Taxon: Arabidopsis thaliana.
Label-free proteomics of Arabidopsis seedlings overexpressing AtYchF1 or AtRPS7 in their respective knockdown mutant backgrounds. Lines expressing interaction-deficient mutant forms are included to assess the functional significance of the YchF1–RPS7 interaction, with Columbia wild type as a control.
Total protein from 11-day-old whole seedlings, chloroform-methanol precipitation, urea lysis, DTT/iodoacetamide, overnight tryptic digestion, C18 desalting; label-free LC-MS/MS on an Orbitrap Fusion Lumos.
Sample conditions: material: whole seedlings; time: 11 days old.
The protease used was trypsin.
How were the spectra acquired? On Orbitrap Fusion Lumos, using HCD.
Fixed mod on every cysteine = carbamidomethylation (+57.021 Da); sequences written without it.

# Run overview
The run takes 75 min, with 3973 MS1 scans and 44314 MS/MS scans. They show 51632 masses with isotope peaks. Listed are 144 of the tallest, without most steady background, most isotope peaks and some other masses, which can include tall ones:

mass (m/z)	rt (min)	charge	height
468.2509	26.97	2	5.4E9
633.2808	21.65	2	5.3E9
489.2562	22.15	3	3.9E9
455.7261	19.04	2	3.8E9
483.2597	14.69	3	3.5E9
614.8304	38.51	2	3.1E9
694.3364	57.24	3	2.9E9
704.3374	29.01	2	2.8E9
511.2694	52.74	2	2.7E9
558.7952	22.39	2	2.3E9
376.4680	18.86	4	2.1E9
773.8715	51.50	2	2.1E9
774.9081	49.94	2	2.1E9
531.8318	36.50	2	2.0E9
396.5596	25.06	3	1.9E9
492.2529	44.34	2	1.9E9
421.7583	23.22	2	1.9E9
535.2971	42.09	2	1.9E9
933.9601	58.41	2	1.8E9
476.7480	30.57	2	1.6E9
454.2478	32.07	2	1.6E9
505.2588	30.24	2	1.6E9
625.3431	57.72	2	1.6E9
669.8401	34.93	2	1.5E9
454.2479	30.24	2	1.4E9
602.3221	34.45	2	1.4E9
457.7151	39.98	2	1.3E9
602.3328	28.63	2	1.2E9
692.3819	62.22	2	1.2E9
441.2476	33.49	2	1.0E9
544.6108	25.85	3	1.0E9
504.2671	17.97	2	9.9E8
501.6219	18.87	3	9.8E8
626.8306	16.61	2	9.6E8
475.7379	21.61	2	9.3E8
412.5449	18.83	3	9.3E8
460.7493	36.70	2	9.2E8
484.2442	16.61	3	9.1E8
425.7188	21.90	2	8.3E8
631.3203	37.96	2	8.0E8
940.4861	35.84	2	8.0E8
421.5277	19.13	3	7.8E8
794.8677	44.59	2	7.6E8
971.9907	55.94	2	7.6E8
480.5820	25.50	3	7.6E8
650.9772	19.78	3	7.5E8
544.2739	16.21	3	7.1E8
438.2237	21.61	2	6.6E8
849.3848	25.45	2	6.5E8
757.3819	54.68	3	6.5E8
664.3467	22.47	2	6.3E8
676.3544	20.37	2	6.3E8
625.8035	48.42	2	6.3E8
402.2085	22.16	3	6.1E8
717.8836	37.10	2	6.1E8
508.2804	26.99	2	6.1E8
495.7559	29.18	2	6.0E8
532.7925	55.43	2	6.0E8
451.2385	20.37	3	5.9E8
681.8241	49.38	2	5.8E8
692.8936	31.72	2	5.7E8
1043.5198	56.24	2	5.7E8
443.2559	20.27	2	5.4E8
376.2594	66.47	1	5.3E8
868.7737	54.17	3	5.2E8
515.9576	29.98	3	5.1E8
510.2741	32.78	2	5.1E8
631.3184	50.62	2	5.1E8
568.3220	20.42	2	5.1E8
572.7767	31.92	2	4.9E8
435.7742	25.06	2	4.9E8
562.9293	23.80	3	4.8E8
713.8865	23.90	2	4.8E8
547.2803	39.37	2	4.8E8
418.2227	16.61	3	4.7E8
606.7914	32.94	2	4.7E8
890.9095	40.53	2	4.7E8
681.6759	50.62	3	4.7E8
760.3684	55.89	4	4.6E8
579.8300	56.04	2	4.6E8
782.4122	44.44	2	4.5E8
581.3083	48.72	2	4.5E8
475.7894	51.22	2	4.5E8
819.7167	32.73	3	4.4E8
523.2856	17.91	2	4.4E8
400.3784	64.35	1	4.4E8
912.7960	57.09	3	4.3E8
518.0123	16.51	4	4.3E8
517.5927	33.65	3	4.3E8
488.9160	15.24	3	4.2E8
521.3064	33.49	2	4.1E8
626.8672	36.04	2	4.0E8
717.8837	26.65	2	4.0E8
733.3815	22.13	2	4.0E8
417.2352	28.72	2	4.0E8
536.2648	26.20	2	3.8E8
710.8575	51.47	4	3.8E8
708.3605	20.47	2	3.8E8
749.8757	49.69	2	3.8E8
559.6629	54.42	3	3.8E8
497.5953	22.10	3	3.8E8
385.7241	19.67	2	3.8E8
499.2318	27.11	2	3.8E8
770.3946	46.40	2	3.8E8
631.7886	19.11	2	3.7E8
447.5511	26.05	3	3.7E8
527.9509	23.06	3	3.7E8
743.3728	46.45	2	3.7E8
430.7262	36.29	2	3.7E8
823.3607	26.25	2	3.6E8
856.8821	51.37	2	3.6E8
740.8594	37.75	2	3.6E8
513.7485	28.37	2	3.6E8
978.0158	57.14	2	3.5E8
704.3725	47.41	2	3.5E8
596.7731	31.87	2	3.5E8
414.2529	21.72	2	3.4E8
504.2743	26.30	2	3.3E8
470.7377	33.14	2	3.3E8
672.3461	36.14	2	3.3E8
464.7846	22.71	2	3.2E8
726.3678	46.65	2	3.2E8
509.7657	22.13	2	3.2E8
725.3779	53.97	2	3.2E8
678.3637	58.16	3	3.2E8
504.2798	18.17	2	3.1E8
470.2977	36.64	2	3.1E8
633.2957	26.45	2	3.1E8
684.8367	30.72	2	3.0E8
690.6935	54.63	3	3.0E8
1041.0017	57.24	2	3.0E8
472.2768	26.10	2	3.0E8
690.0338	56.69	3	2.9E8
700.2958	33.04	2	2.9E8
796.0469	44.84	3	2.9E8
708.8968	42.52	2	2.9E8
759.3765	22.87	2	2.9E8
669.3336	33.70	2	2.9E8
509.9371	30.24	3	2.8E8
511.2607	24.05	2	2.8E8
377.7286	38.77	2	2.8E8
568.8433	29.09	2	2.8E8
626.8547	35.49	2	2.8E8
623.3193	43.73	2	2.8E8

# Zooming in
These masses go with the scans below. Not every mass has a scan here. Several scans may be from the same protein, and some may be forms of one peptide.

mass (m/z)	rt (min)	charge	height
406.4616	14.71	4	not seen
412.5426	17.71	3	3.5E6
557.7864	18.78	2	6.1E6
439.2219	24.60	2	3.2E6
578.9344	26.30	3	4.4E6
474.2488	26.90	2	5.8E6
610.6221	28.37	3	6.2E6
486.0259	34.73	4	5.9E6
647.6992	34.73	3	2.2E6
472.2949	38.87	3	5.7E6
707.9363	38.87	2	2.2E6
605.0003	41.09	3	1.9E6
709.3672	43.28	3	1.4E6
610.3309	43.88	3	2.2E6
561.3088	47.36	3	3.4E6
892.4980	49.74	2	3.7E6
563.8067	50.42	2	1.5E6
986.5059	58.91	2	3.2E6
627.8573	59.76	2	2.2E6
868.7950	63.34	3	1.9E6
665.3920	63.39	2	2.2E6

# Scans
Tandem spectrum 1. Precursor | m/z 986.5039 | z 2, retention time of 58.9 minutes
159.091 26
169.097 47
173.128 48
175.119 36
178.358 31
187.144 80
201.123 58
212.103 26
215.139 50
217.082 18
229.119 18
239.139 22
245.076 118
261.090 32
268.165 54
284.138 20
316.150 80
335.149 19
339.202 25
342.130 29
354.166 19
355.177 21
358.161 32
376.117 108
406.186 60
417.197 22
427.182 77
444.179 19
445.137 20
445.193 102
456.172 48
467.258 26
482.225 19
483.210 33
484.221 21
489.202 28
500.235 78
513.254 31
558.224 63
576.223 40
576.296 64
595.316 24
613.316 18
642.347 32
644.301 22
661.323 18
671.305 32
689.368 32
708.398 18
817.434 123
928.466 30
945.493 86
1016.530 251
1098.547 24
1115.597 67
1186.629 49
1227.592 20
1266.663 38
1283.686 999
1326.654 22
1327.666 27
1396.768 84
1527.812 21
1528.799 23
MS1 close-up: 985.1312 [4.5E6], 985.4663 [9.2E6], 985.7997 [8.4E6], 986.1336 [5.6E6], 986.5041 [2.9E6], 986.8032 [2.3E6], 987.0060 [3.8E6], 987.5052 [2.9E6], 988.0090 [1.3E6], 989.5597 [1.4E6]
Ranked matches: {"SLDEMLPAVAQGAIGIACR": "99%"}
From: Porphobilinogen deaminase, chloroplastic (HEMC, Q43316)
Peak assignments:
1283.686	y13
1016.530	y10
817.434	y8
245.076	internal-DE
376.117	internal-DEM
445.193	b4
945.493	y9
1396.768	y14
316.150	b3
427.182	b4-H2O
1115.597	y11
576.296	y5
558.224	b5-H2O
406.186	y3
201.123	b2
268.165	internal-PAV
1186.629	y12
173.128	a2
169.097	internal-PA
1266.663	y13-NH3
175.119	y1
642.347	y13^2+
671.305	b6-H2O
358.161	internal-LDE
261.090	internal-EM
928.466	y9-NH3
489.202	internal-LDEM
467.258	internal-PAVAQ
339.202	internal-PAVA
417.197	a4
1527.812	y15
335.149	y2
217.082	internal-DE-CO
229.119	internal-LD

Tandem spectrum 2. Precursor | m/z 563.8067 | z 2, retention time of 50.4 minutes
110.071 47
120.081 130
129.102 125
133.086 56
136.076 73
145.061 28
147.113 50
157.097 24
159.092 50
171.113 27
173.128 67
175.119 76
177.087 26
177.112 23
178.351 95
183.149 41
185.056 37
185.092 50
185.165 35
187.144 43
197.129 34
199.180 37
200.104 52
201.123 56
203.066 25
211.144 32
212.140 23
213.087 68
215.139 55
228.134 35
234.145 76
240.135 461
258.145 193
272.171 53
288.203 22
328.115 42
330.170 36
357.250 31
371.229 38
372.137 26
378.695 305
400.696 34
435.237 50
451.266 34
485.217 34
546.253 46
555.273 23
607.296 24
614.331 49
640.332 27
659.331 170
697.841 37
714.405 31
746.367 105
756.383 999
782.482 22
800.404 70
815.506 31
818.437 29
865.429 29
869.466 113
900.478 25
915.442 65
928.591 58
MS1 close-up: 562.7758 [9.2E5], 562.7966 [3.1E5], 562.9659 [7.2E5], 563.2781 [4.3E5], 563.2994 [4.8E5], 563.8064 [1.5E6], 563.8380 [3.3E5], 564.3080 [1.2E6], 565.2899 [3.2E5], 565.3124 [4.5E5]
Ranked matches: {"[Carbamyl]-TILPCNLPR": "85%", "anything else": "15%"}
From: Porphobilinogen deaminase, chloroplastic (HEMC, Q43316)
Peak assignments:
756.383	y6
240.135	b2-H2O
378.695	y6^2+
258.145	b2
659.331	y5
869.466	y7
175.119	y1
272.171	y2
435.237	y7^2+
183.149	internal-LP-CO
371.229	b3
330.170	y5^2+
228.134	internal-NL
485.217	internal-LPCN
211.144	internal-LP
145.061	b1
372.137	internal-PCN

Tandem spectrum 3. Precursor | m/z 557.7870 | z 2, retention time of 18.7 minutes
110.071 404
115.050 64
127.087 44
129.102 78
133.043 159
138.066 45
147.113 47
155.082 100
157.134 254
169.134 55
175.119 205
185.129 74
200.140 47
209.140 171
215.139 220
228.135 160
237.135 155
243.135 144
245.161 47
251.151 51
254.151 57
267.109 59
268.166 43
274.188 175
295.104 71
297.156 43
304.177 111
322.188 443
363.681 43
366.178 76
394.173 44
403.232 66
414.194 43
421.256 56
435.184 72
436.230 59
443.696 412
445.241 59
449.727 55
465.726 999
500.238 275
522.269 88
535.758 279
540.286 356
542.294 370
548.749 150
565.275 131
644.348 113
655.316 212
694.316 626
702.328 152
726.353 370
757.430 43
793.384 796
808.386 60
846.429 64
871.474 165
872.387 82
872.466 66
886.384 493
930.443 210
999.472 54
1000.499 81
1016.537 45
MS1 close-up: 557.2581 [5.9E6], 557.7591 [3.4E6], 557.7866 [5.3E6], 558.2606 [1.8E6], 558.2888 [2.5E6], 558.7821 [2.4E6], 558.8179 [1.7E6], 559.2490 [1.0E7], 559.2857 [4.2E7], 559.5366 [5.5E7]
Ranked matches: {"ALHVEENFR": "99%"}
From: Porphobilinogen deaminase, chloroplastic (HEMC, Q43316)
Peak assignments:
465.726	y7^2+
793.384	b7
694.316	y5
322.188	b3
110.071	immonium H
157.134	a2
930.443	y7
175.119	y1
209.140	internal-HV-CO
237.135	internal-HV
565.275	y4
304.177	b3-H2O
522.269	y8^2+
366.178	internal-HVE
185.129	b2
436.230	y3
421.256	b4
251.151	internal-LH

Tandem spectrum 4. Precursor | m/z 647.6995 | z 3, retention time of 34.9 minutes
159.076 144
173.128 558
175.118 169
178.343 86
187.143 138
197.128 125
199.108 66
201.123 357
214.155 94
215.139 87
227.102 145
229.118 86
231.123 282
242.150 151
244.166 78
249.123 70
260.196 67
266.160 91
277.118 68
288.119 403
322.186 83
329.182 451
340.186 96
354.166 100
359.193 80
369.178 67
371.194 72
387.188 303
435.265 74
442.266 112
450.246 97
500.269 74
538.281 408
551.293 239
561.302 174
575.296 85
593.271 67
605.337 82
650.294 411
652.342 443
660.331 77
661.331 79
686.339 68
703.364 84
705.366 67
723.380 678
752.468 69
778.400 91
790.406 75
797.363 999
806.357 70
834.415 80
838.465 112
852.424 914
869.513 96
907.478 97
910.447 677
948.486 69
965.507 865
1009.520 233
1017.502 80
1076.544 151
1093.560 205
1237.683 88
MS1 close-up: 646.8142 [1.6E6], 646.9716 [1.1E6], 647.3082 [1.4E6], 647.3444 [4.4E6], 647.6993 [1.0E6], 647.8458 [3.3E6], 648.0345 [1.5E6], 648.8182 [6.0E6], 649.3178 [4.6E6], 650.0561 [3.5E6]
Ranked matches: {"KHPELVEDGAIHIEIIK": "90%"}
From: Porphobilinogen deaminase, chloroplastic (HEMC, Q43316)
Peak assignments:
1076.544	b10
187.143	y3^2+
838.465	y15^2+
266.160	b2
1237.683	y11
605.337	b5
752.468	y6
948.486	b8
260.196	y2

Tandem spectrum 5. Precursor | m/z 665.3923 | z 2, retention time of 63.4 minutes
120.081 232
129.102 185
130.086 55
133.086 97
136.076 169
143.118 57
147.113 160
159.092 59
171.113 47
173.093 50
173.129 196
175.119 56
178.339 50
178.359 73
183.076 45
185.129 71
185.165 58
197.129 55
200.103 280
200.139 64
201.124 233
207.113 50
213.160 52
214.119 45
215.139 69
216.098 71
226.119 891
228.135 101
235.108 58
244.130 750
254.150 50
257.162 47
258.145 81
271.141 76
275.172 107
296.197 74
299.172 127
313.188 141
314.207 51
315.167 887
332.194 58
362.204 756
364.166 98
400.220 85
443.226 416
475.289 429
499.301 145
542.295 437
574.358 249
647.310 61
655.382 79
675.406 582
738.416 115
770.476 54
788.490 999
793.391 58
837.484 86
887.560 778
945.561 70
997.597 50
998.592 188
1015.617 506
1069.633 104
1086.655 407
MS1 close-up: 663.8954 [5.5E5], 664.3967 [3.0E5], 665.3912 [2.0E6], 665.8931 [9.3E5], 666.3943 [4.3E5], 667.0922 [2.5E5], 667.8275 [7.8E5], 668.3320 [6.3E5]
Ranked matches: {"[Carbamyl]-SIAQVLTVISQK": "90%"}
From: Large ribosomal subunit protein uL29y (RPL35B, O80626) (or a close relative)
Peak assignments:
788.490	y7
226.119	b2-H2O
315.167	b3
887.560	y8
362.204	y3
244.130	b2
675.406	y6
1015.617	y9
542.295	b5
475.289	y4
443.226	b4
1086.655	y10
200.103	internal-AQ
574.358	y5
201.124	internal-TV
173.129	internal-TV-CO
998.592	y9-NH3
129.102	y1-H2O
147.113	y1
313.188	internal-IAQ
299.172	internal-AQV
738.416	b7-H2O
275.172	y2
1069.633	y10-NH3
228.135	internal-QV
837.484	b8-H2O
258.145	y2-NH3
655.382	b6
296.197	internal-VLT-H2O
216.098	internal-SQ
185.129	internal-IA
215.139	internal-LT
200.139	internal-QV-CO
185.165	internal-VL-CO
130.086	y1-NH3
197.129	internal-LT-H2O
770.476	y7-H2O
213.160	internal-VL
314.207	internal-VLT
257.162	y2-H2O

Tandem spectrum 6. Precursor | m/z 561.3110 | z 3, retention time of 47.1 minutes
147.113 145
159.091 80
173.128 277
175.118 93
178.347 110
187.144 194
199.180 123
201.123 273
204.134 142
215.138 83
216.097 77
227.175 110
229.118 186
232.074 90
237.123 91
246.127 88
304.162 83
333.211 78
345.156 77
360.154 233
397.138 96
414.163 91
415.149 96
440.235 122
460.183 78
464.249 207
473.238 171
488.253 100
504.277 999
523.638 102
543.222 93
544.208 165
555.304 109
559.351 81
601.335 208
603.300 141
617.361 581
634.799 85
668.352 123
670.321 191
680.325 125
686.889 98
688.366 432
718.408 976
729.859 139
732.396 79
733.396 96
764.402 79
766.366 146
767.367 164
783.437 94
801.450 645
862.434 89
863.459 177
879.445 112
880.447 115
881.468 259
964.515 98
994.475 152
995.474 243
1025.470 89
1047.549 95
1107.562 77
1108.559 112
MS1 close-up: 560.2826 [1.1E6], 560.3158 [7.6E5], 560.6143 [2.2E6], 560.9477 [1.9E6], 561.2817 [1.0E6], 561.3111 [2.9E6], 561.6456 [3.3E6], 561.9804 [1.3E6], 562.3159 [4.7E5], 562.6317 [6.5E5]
Ranked matches: {"SLKPFDLYTIGNSVK": "99%"}
From: Pyruvate dehydrogenase E1 component subunit beta-3, chloroplastic (E1-BETA-2, O64688)
Peak assignments:
504.277	y5
718.408	y7
801.450	b7
617.361	y6
688.366	b6
173.128	a2
201.123	b2
881.468	y8
360.154	internal-PFD
187.144	internal-TI-CO
229.118	internal-DL
863.459	y8-H2O
473.238	internal-PFDL
147.113	y1
668.352	y12-H2O^2+
488.253	internal-KPFD
964.515	b8
1047.549	b9-H2O
783.437	b7-H2O
215.138	internal-TI
732.396	y13-H2O^2+
333.211	y3

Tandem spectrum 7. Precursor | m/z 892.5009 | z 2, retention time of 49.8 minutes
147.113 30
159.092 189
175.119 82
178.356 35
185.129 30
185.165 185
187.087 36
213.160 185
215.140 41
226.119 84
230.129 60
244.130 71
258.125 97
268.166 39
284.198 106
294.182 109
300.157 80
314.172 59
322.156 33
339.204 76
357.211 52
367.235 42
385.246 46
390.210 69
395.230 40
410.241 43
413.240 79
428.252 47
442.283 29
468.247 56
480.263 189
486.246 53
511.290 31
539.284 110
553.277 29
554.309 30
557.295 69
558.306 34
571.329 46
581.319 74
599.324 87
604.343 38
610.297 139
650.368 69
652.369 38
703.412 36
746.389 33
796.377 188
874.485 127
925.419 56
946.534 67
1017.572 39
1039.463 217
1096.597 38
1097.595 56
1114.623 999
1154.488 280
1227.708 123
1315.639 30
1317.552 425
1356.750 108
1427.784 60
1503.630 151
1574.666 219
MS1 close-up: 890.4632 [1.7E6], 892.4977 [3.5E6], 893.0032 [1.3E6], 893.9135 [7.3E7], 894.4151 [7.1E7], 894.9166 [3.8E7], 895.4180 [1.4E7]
Ranked matches: {"AATLAELPAGSVVGTASLR": "99%"}
From: Porphobilinogen deaminase, chloroplastic (HEMC, Q43316)
Peak assignments:
1114.623	y12
1227.708	y13
539.284	b6-H2O
1356.750	y14
226.119	b3-H2O
175.119	y1
339.204	b4-H2O
244.130	b3
557.295	b6
946.534	y10
1427.784	y15
314.172	internal-LAE
1097.595	y12-NH3
357.211	b4
428.252	b5
410.241	b5-H2O
1017.572	y11
604.343	y6
652.369	b7-H2O
703.412	y7
511.290	internal-PAGSVV

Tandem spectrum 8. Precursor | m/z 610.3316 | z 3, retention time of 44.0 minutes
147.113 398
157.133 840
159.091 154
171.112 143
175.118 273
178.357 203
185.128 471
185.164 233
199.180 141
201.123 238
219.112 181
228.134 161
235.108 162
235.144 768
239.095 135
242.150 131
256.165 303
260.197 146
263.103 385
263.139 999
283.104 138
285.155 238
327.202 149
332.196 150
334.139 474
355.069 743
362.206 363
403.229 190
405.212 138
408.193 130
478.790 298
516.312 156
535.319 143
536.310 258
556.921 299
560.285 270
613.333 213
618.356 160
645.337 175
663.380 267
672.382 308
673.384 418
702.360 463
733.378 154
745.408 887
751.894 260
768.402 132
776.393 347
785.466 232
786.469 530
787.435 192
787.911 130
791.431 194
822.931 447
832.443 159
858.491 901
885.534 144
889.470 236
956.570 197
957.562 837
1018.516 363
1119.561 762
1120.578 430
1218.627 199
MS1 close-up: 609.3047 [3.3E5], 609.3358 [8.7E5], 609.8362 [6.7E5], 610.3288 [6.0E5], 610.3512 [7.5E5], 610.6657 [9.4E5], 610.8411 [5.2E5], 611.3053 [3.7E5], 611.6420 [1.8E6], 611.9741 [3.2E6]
Ranked matches: {"AIAAVNAVTGEVDKLSDR": "99%"}
From: BAG family molecular chaperone regulator 4 (BAG4, Q8RX71)
Peak assignments:
157.133	a2
1119.561	y10
185.128	b2
702.360	y13^2+
822.931	y16^2+
1018.516	y9
256.165	b3
175.118	y1
560.285	y10^2+
751.894	y14^2+
285.155	internal-AVN
1218.627	y11
645.337	y12^2+
618.356	y5
832.443	y7
733.378	y6
327.202	b4
242.150	internal-AAV
Apparently also in the isolation window: VYVIGEEGILK, charge 2, m/z 610.35; its peaks: y1 147.113, y2 260.197, b2 263.139, b3 362.206, y7 745.408, y8 858.491, y9 957.562

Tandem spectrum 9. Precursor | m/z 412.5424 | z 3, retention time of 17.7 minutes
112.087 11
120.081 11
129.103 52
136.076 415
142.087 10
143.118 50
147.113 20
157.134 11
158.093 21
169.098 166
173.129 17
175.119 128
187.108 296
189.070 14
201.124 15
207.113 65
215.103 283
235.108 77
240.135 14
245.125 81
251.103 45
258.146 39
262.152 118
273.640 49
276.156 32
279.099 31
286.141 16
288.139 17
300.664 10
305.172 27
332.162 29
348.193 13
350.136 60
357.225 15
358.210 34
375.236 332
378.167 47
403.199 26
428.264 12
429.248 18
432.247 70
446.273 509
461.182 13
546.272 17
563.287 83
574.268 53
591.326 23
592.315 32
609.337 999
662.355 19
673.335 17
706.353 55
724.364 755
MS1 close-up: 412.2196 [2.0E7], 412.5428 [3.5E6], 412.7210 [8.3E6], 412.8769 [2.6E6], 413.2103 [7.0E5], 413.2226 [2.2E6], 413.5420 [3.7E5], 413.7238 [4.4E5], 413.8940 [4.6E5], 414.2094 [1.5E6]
Ranked matches: {"CKDGIVMGVEK": "90%"}
From: Proteasome subunit alpha type-3 (PAG1, O23715)
Peak assignments:
563.287	y5
432.247	y4
574.268	b5
129.103	y1-H2O
258.146	y2-H2O
276.156	y2
147.113	y1
662.355	y6
546.272	a5
673.335	b6
461.182	b4
Apparently also in the isolation window: VDYAISR, charge 2, m/z 412.22; its peaks: y1 175.119, b2 215.103, y2 262.152, y3 375.236, b3 378.167, y4 446.273, y5 609.337, y6 724.364

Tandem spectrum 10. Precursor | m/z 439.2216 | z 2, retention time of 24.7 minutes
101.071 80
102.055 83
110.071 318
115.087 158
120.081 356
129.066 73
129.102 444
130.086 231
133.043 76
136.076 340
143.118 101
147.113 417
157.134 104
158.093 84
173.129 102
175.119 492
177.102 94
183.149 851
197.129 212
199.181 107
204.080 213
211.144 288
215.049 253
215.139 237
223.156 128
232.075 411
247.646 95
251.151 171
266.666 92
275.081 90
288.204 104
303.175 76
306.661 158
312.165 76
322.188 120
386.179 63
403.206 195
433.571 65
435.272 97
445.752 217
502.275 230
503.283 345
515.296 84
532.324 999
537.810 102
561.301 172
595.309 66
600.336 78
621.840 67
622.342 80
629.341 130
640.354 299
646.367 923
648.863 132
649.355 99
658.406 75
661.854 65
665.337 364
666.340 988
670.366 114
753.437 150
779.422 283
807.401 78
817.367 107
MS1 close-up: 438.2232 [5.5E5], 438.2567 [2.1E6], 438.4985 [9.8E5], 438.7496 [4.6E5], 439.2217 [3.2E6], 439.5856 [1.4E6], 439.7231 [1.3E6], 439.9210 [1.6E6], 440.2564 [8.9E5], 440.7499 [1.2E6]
Ranked matches: {"ACNPFLR": "99%"}
From: Probable hydroxyacylglutathione hydrolase 2, chloroplastic (GLX2-4, Q8LDW8) (or a close relative)
Peak assignments:
532.324	y4
646.367	y5
175.119	y1
232.075	b2
120.081	immonium F
204.080	a2
629.341	y5-NH3
288.204	y2
435.272	y3
266.666	y4^2+
515.296	y4-NH3
158.093	y1-NH3
133.043	immonium C(cam)

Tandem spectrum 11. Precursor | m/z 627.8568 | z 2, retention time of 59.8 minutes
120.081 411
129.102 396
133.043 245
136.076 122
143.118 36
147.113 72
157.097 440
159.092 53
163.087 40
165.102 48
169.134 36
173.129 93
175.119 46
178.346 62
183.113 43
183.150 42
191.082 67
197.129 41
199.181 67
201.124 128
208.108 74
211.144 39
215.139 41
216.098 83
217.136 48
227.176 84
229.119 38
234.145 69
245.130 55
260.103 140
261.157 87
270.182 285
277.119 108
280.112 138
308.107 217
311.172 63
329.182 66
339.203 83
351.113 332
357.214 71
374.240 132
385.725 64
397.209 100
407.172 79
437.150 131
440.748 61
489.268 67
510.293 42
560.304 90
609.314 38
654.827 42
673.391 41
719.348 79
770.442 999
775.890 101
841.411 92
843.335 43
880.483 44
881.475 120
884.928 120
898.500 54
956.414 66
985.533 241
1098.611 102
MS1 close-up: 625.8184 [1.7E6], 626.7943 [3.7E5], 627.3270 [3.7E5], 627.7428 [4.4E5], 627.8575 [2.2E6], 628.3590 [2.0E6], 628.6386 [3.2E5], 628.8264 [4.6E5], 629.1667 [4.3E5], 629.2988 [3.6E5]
Ranked matches: {"[Carbamyl]-ILSQPLADIGGK": "90%"}
From: Porphobilinogen deaminase, chloroplastic (HEMC, Q43316)
Peak assignments:
770.442	y8
157.097	b1
129.102	a1
270.182	b2
985.533	y10
374.240	y4
201.124	internal-LS
881.475	b8
1098.611	y11
397.209	internal-PLAD
173.129	internal-LS-CO
560.304	y6
261.157	y3
216.098	internal-SQ
339.203	b3-H2O
147.113	y1
357.214	b3
489.268	y5
329.182	internal-LSQ
385.725	y8^2+
311.172	internal-LSQ-H2O
440.748	y9-H2O^2+
898.500	y9
880.483	y9-H2O
183.113	internal-LS-H2O
510.293	internal-PLADI
183.150	internal-PL-CO
673.391	y7
211.144	internal-PL
229.119	internal-DI

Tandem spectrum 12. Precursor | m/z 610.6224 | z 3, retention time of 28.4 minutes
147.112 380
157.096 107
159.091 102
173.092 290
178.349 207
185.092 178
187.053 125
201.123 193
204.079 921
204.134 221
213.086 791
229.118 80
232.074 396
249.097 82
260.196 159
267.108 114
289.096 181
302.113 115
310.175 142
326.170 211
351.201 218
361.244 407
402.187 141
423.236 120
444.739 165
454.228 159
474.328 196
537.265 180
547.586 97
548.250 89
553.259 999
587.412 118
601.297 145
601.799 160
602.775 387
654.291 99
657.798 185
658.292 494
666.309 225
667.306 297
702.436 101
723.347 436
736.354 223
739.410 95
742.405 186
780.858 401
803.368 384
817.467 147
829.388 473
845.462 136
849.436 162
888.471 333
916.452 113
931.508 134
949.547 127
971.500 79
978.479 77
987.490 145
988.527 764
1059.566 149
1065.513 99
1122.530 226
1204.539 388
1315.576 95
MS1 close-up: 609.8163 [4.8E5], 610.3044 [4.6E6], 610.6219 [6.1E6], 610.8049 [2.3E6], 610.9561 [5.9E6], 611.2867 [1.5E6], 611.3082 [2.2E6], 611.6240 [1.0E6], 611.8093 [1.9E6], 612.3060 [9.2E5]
Ranked matches: {"ATPDIQGCALHEGEFGK": "99%"}
From: Bet v I/Major latex protein domain-containing protein (At1g23130, A0A5S9VMU6)
Peak assignments:
553.259	y15^3+
658.292	y12-NH3^2+
829.388	y15^2+
723.347	y13^2+
780.858	y14^2+
1204.539	y11
602.775	y11^2+
803.368	y7
147.112	y1
173.092	b2
666.309	y6
204.134	y2
351.201	y3
326.170	internal-PDI
657.798	y12-H2O^2+
289.096	internal-GCA
537.265	y5
454.228	internal-PDIQ
987.490	y9
402.187	y7^2+
916.452	y8
1315.576	y12-NH3

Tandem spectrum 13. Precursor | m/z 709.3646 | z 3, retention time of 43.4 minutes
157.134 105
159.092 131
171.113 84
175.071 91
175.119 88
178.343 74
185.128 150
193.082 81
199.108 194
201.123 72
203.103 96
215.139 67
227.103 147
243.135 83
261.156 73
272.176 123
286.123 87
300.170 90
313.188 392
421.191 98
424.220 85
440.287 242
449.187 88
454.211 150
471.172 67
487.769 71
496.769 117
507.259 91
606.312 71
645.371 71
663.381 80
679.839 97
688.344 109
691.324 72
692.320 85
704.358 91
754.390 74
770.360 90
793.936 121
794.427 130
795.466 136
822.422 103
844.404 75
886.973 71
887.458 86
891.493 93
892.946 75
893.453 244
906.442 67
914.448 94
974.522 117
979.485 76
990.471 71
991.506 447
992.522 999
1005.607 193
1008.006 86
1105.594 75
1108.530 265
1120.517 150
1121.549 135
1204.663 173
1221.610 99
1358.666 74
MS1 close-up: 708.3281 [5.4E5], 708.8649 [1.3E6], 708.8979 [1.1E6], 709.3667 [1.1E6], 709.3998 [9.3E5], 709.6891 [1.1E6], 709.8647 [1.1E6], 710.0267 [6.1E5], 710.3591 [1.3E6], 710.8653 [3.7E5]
Ranked matches: not identified

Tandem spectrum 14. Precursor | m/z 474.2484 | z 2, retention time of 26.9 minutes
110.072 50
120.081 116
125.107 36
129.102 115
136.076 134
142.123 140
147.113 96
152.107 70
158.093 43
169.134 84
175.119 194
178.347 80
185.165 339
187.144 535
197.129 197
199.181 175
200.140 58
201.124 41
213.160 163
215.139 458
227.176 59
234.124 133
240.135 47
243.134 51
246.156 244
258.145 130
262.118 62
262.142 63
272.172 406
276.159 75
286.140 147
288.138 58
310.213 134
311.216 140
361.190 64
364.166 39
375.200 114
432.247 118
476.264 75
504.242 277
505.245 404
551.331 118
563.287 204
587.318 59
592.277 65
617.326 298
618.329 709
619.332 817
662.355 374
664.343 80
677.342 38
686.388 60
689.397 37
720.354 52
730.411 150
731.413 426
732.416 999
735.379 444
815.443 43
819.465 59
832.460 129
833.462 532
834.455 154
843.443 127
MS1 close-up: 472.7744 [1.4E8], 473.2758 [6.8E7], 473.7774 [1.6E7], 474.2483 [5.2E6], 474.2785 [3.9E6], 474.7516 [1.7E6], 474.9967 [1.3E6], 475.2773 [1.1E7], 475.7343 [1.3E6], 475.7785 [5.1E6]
Against scan 9, this peptide measures about 288.12 Da lighter. The peaks in common include scan 9's y1, y2, y4, y5 and y6. Moved by the same mass: that scan's b5 to 286.140 (b3 here).
Ranked matches: {"DGIVMGVEK": "90%"}
From: Proteasome subunit alpha type-3 (PAG1, O23715)
Peak assignments:
662.355	y6
563.287	y5
286.140	b3
258.145	a3
832.460	y8
432.247	y4
129.102	y1-H2O
147.113	y1
276.159	y2
Apparently also in the isolation window: LTIIEEAR, charge 2, m/z 472.78; its peaks: y1 175.119, b2 215.139, y2 246.156, y3 375.200, y4 504.242, y5 617.326, y6 730.411

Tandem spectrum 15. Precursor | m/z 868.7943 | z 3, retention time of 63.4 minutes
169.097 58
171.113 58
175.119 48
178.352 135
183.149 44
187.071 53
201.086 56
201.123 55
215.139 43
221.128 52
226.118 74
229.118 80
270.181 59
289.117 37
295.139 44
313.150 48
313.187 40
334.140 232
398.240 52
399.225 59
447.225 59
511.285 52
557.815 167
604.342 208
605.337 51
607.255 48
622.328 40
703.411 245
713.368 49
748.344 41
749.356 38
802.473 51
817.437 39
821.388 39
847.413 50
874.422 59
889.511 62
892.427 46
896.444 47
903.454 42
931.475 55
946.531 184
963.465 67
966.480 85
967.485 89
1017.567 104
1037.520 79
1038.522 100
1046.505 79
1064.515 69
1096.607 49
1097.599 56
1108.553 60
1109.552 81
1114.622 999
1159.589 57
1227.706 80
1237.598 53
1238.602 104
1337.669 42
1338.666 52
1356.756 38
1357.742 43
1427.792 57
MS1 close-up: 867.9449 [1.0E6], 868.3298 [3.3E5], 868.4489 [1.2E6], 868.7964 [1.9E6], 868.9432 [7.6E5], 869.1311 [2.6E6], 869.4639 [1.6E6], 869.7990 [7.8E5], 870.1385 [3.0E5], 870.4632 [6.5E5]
Relative to scan 7, the neutral mass is about 820.37 Da heavier. Shared peaks include that scan's y6, y7, y10, y11, y12, y13, y14 and y15. Shifted by that mass: that scan's b3 to 1064.515 (b10 here).
Ranked matches: {"DAFICLTAATLAELPAGSVVGTASLR": "99%"}
From: Porphobilinogen deaminase, chloroplastic (HEMC, Q43316)
Peak assignments:
1114.622	y12
703.411	y7
334.140	b3
604.342	y6
946.531	y10
557.815	y12^2+
1017.567	y11
1227.706	y13
1046.505	b10-H2O
226.118	internal-PAG
1064.515	b10
963.465	b9
889.511	y9
447.225	b4
874.422	b8-H2O
169.097	internal-PA
1427.792	y15
1159.589	b11-H2O
1097.599	y12-NH3
201.086	internal-AE
201.123	internal-SL
187.071	b2
511.285	internal-PAGSVV
802.473	y8
1096.607	y12-H2O
607.255	b5
175.119	y1
313.150	internal-PAGS
892.427	b8
215.139	internal-LT
821.388	b7
1356.756	y14
Apparently also in the isolation window: GLVEVEAAACLCTTLK, charge 2, m/z 867.94; its peaks: b2 171.113, b3 270.181, b4 399.225, y5 622.328, y8 966.480, y9 1037.520, y10 1108.553, y11 1237.598

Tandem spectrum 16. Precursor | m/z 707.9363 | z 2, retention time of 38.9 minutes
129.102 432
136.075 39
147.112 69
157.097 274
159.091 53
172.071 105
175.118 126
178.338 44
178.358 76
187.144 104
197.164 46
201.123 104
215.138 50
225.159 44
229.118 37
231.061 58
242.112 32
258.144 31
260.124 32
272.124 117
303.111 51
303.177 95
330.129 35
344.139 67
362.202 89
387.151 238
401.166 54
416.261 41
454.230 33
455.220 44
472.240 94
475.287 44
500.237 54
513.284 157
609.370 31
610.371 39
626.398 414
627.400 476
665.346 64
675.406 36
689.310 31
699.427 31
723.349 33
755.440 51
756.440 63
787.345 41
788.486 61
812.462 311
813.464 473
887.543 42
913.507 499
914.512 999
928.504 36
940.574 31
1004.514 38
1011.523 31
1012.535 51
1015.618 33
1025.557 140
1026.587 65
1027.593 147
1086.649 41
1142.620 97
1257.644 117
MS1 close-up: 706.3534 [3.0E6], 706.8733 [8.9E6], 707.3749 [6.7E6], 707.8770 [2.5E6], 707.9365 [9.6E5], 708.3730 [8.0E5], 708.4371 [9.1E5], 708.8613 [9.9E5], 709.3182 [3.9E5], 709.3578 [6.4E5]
Compared with scan 5, this peptide measures about 85.09 Da heavier. Shared peaks include scan 5's y1, y3, y4, y6, y7, y8, y9 and y10.
Ranked matches: {"KSIAQVLTVISQK": "90%"}
From: Large ribosomal subunit protein uL29y (RPL35B, O80626) (or a close relative)
Peak assignments:
129.102	y1-H2O
362.202	y3
147.112	y1
788.486	y7
475.287	y4
887.543	y8
1086.649	y10
675.406	y6
1015.618	y9
940.574	b9
699.427	parent-NH3^2+
609.370	b6-H2O
258.144	y2-NH3

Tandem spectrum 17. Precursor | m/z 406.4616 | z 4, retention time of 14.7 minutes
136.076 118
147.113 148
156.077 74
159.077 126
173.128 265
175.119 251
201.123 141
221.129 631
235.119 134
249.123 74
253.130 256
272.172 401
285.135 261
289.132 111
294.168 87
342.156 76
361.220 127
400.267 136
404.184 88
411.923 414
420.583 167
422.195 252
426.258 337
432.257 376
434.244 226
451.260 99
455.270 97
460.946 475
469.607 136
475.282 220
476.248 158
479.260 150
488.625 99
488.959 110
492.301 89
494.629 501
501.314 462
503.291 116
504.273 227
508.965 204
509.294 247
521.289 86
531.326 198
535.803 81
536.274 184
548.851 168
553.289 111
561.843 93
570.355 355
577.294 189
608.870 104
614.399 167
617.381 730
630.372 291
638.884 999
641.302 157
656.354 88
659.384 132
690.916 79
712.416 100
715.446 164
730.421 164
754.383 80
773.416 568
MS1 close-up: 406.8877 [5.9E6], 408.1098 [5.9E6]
Ranked matches: {"FHHMLSGRPQDVAK": "90%"}
From: Bet v I/Major latex protein domain-containing protein (At1g23130, A0A5S9VMU6)
Peak assignments:
285.135	b2
422.195	b3
479.260	y9^2+
147.113	y1
201.123	y2-NH3
404.184	b3-H2O
535.803	y10^2+
Apparently also in the isolation window: FGM[Oxidation]HAQVGTVR, charge 3, m/z 406.87; its peaks: y1 175.119, y4 432.257, y5 531.326, y6 659.384, y7 730.421

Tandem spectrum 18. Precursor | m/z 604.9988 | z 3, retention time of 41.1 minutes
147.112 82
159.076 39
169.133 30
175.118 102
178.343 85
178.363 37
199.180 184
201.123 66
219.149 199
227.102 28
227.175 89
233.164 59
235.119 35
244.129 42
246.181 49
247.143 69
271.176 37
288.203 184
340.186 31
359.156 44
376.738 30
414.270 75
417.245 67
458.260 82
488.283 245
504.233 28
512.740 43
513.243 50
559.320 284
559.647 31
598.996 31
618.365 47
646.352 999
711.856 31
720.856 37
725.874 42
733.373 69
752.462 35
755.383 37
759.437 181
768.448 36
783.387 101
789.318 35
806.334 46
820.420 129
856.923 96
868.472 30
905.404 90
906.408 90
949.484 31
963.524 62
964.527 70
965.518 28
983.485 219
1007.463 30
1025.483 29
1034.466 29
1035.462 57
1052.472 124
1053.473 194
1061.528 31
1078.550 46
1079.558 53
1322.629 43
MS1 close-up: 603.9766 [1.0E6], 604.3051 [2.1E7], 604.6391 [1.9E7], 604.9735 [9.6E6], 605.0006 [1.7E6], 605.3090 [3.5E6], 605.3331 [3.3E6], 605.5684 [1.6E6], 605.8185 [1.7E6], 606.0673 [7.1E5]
Ranked matches: {"HPELVEDGAIHIEIIK": "90%"}
From: Porphobilinogen deaminase, chloroplastic (HEMC, Q43316)
Peak assignments:
147.112	y1
720.856	b13^2+
752.462	y6
235.119	b2
1061.528	b10
598.996	parent-H2O^3+
711.856	b13-H2O^2+
376.738	y6^2+

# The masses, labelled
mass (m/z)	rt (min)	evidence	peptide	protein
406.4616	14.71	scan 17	FHHMLSGRPQDVAK	Bet v I/Major latex protein domain-containing protein (A0A5S9VMU6)
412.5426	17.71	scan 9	CKDGIVMGVEK	PAG1
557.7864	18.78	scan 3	ALHVEENFR	HEMC
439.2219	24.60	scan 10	ACNPFLR	GLX2-4 (or a close relative)
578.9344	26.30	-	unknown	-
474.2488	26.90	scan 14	DGIVMGVEK	PAG1
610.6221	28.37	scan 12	ATPDIQGCALHEGEFGK	Bet v I/Major latex protein domain-containing protein (A0A5S9VMU6)
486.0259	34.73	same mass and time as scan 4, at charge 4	KHPELVEDGAIHIEIIK	HEMC
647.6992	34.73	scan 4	KHPELVEDGAIHIEIIK	HEMC
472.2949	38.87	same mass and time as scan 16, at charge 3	KSIAQVLTVISQK	RPL35B (or a close relative)
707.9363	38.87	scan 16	KSIAQVLTVISQK	RPL35B (or a close relative)
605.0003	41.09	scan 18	HPELVEDGAIHIEIIK	HEMC
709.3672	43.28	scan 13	unknown	-
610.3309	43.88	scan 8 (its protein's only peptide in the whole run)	AIAAVNAVTGEVDKLSDR	BAG4 (rests on one peptide)
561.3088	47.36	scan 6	SLKPFDLYTIGNSVK	E1-BETA-2
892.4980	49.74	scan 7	AATLAELPAGSVVGTASLR	HEMC
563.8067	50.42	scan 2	[Carbamyl]-TILPCNLPR	HEMC
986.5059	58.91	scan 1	SLDEMLPAVAQGAIGIACR	HEMC
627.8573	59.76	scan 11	[Carbamyl]-ILSQPLADIGGK	HEMC
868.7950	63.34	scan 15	DAFICLTAATLAELPAGSVVGTASLR	HEMC
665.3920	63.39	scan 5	[Carbamyl]-SIAQVLTVISQK	RPL35B (or a close relative)

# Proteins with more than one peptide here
- Scans 1, 2, 3, 4, 7, 11, 15 and 18: 8 peptides of Porphobilinogen deaminase, chloroplastic (HEMC, Q43316). These scans cover residues 99-115, 121-132, 166-174, 179-204, 215-223 and 262-280 of its 382 residues.
- Scans 5 and 16: 2 peptides of Large ribosomal subunit protein uL29y (RPL35B, O80626). These scans cover residues 52-64 of its 123 residues. Each could also come from a close relative.
- Scans 9 and 14: 2 peptides of Proteasome subunit alpha type-3 (PAG1, O23715). These scans cover residues 42-52 of its 249 residues.
- Scans 12 and 17: 2 peptides of Bet v I/Major latex protein domain-containing protein (At1g23130, A0A5S9VMU6). These scans cover residues 27-57 of its 160 residues.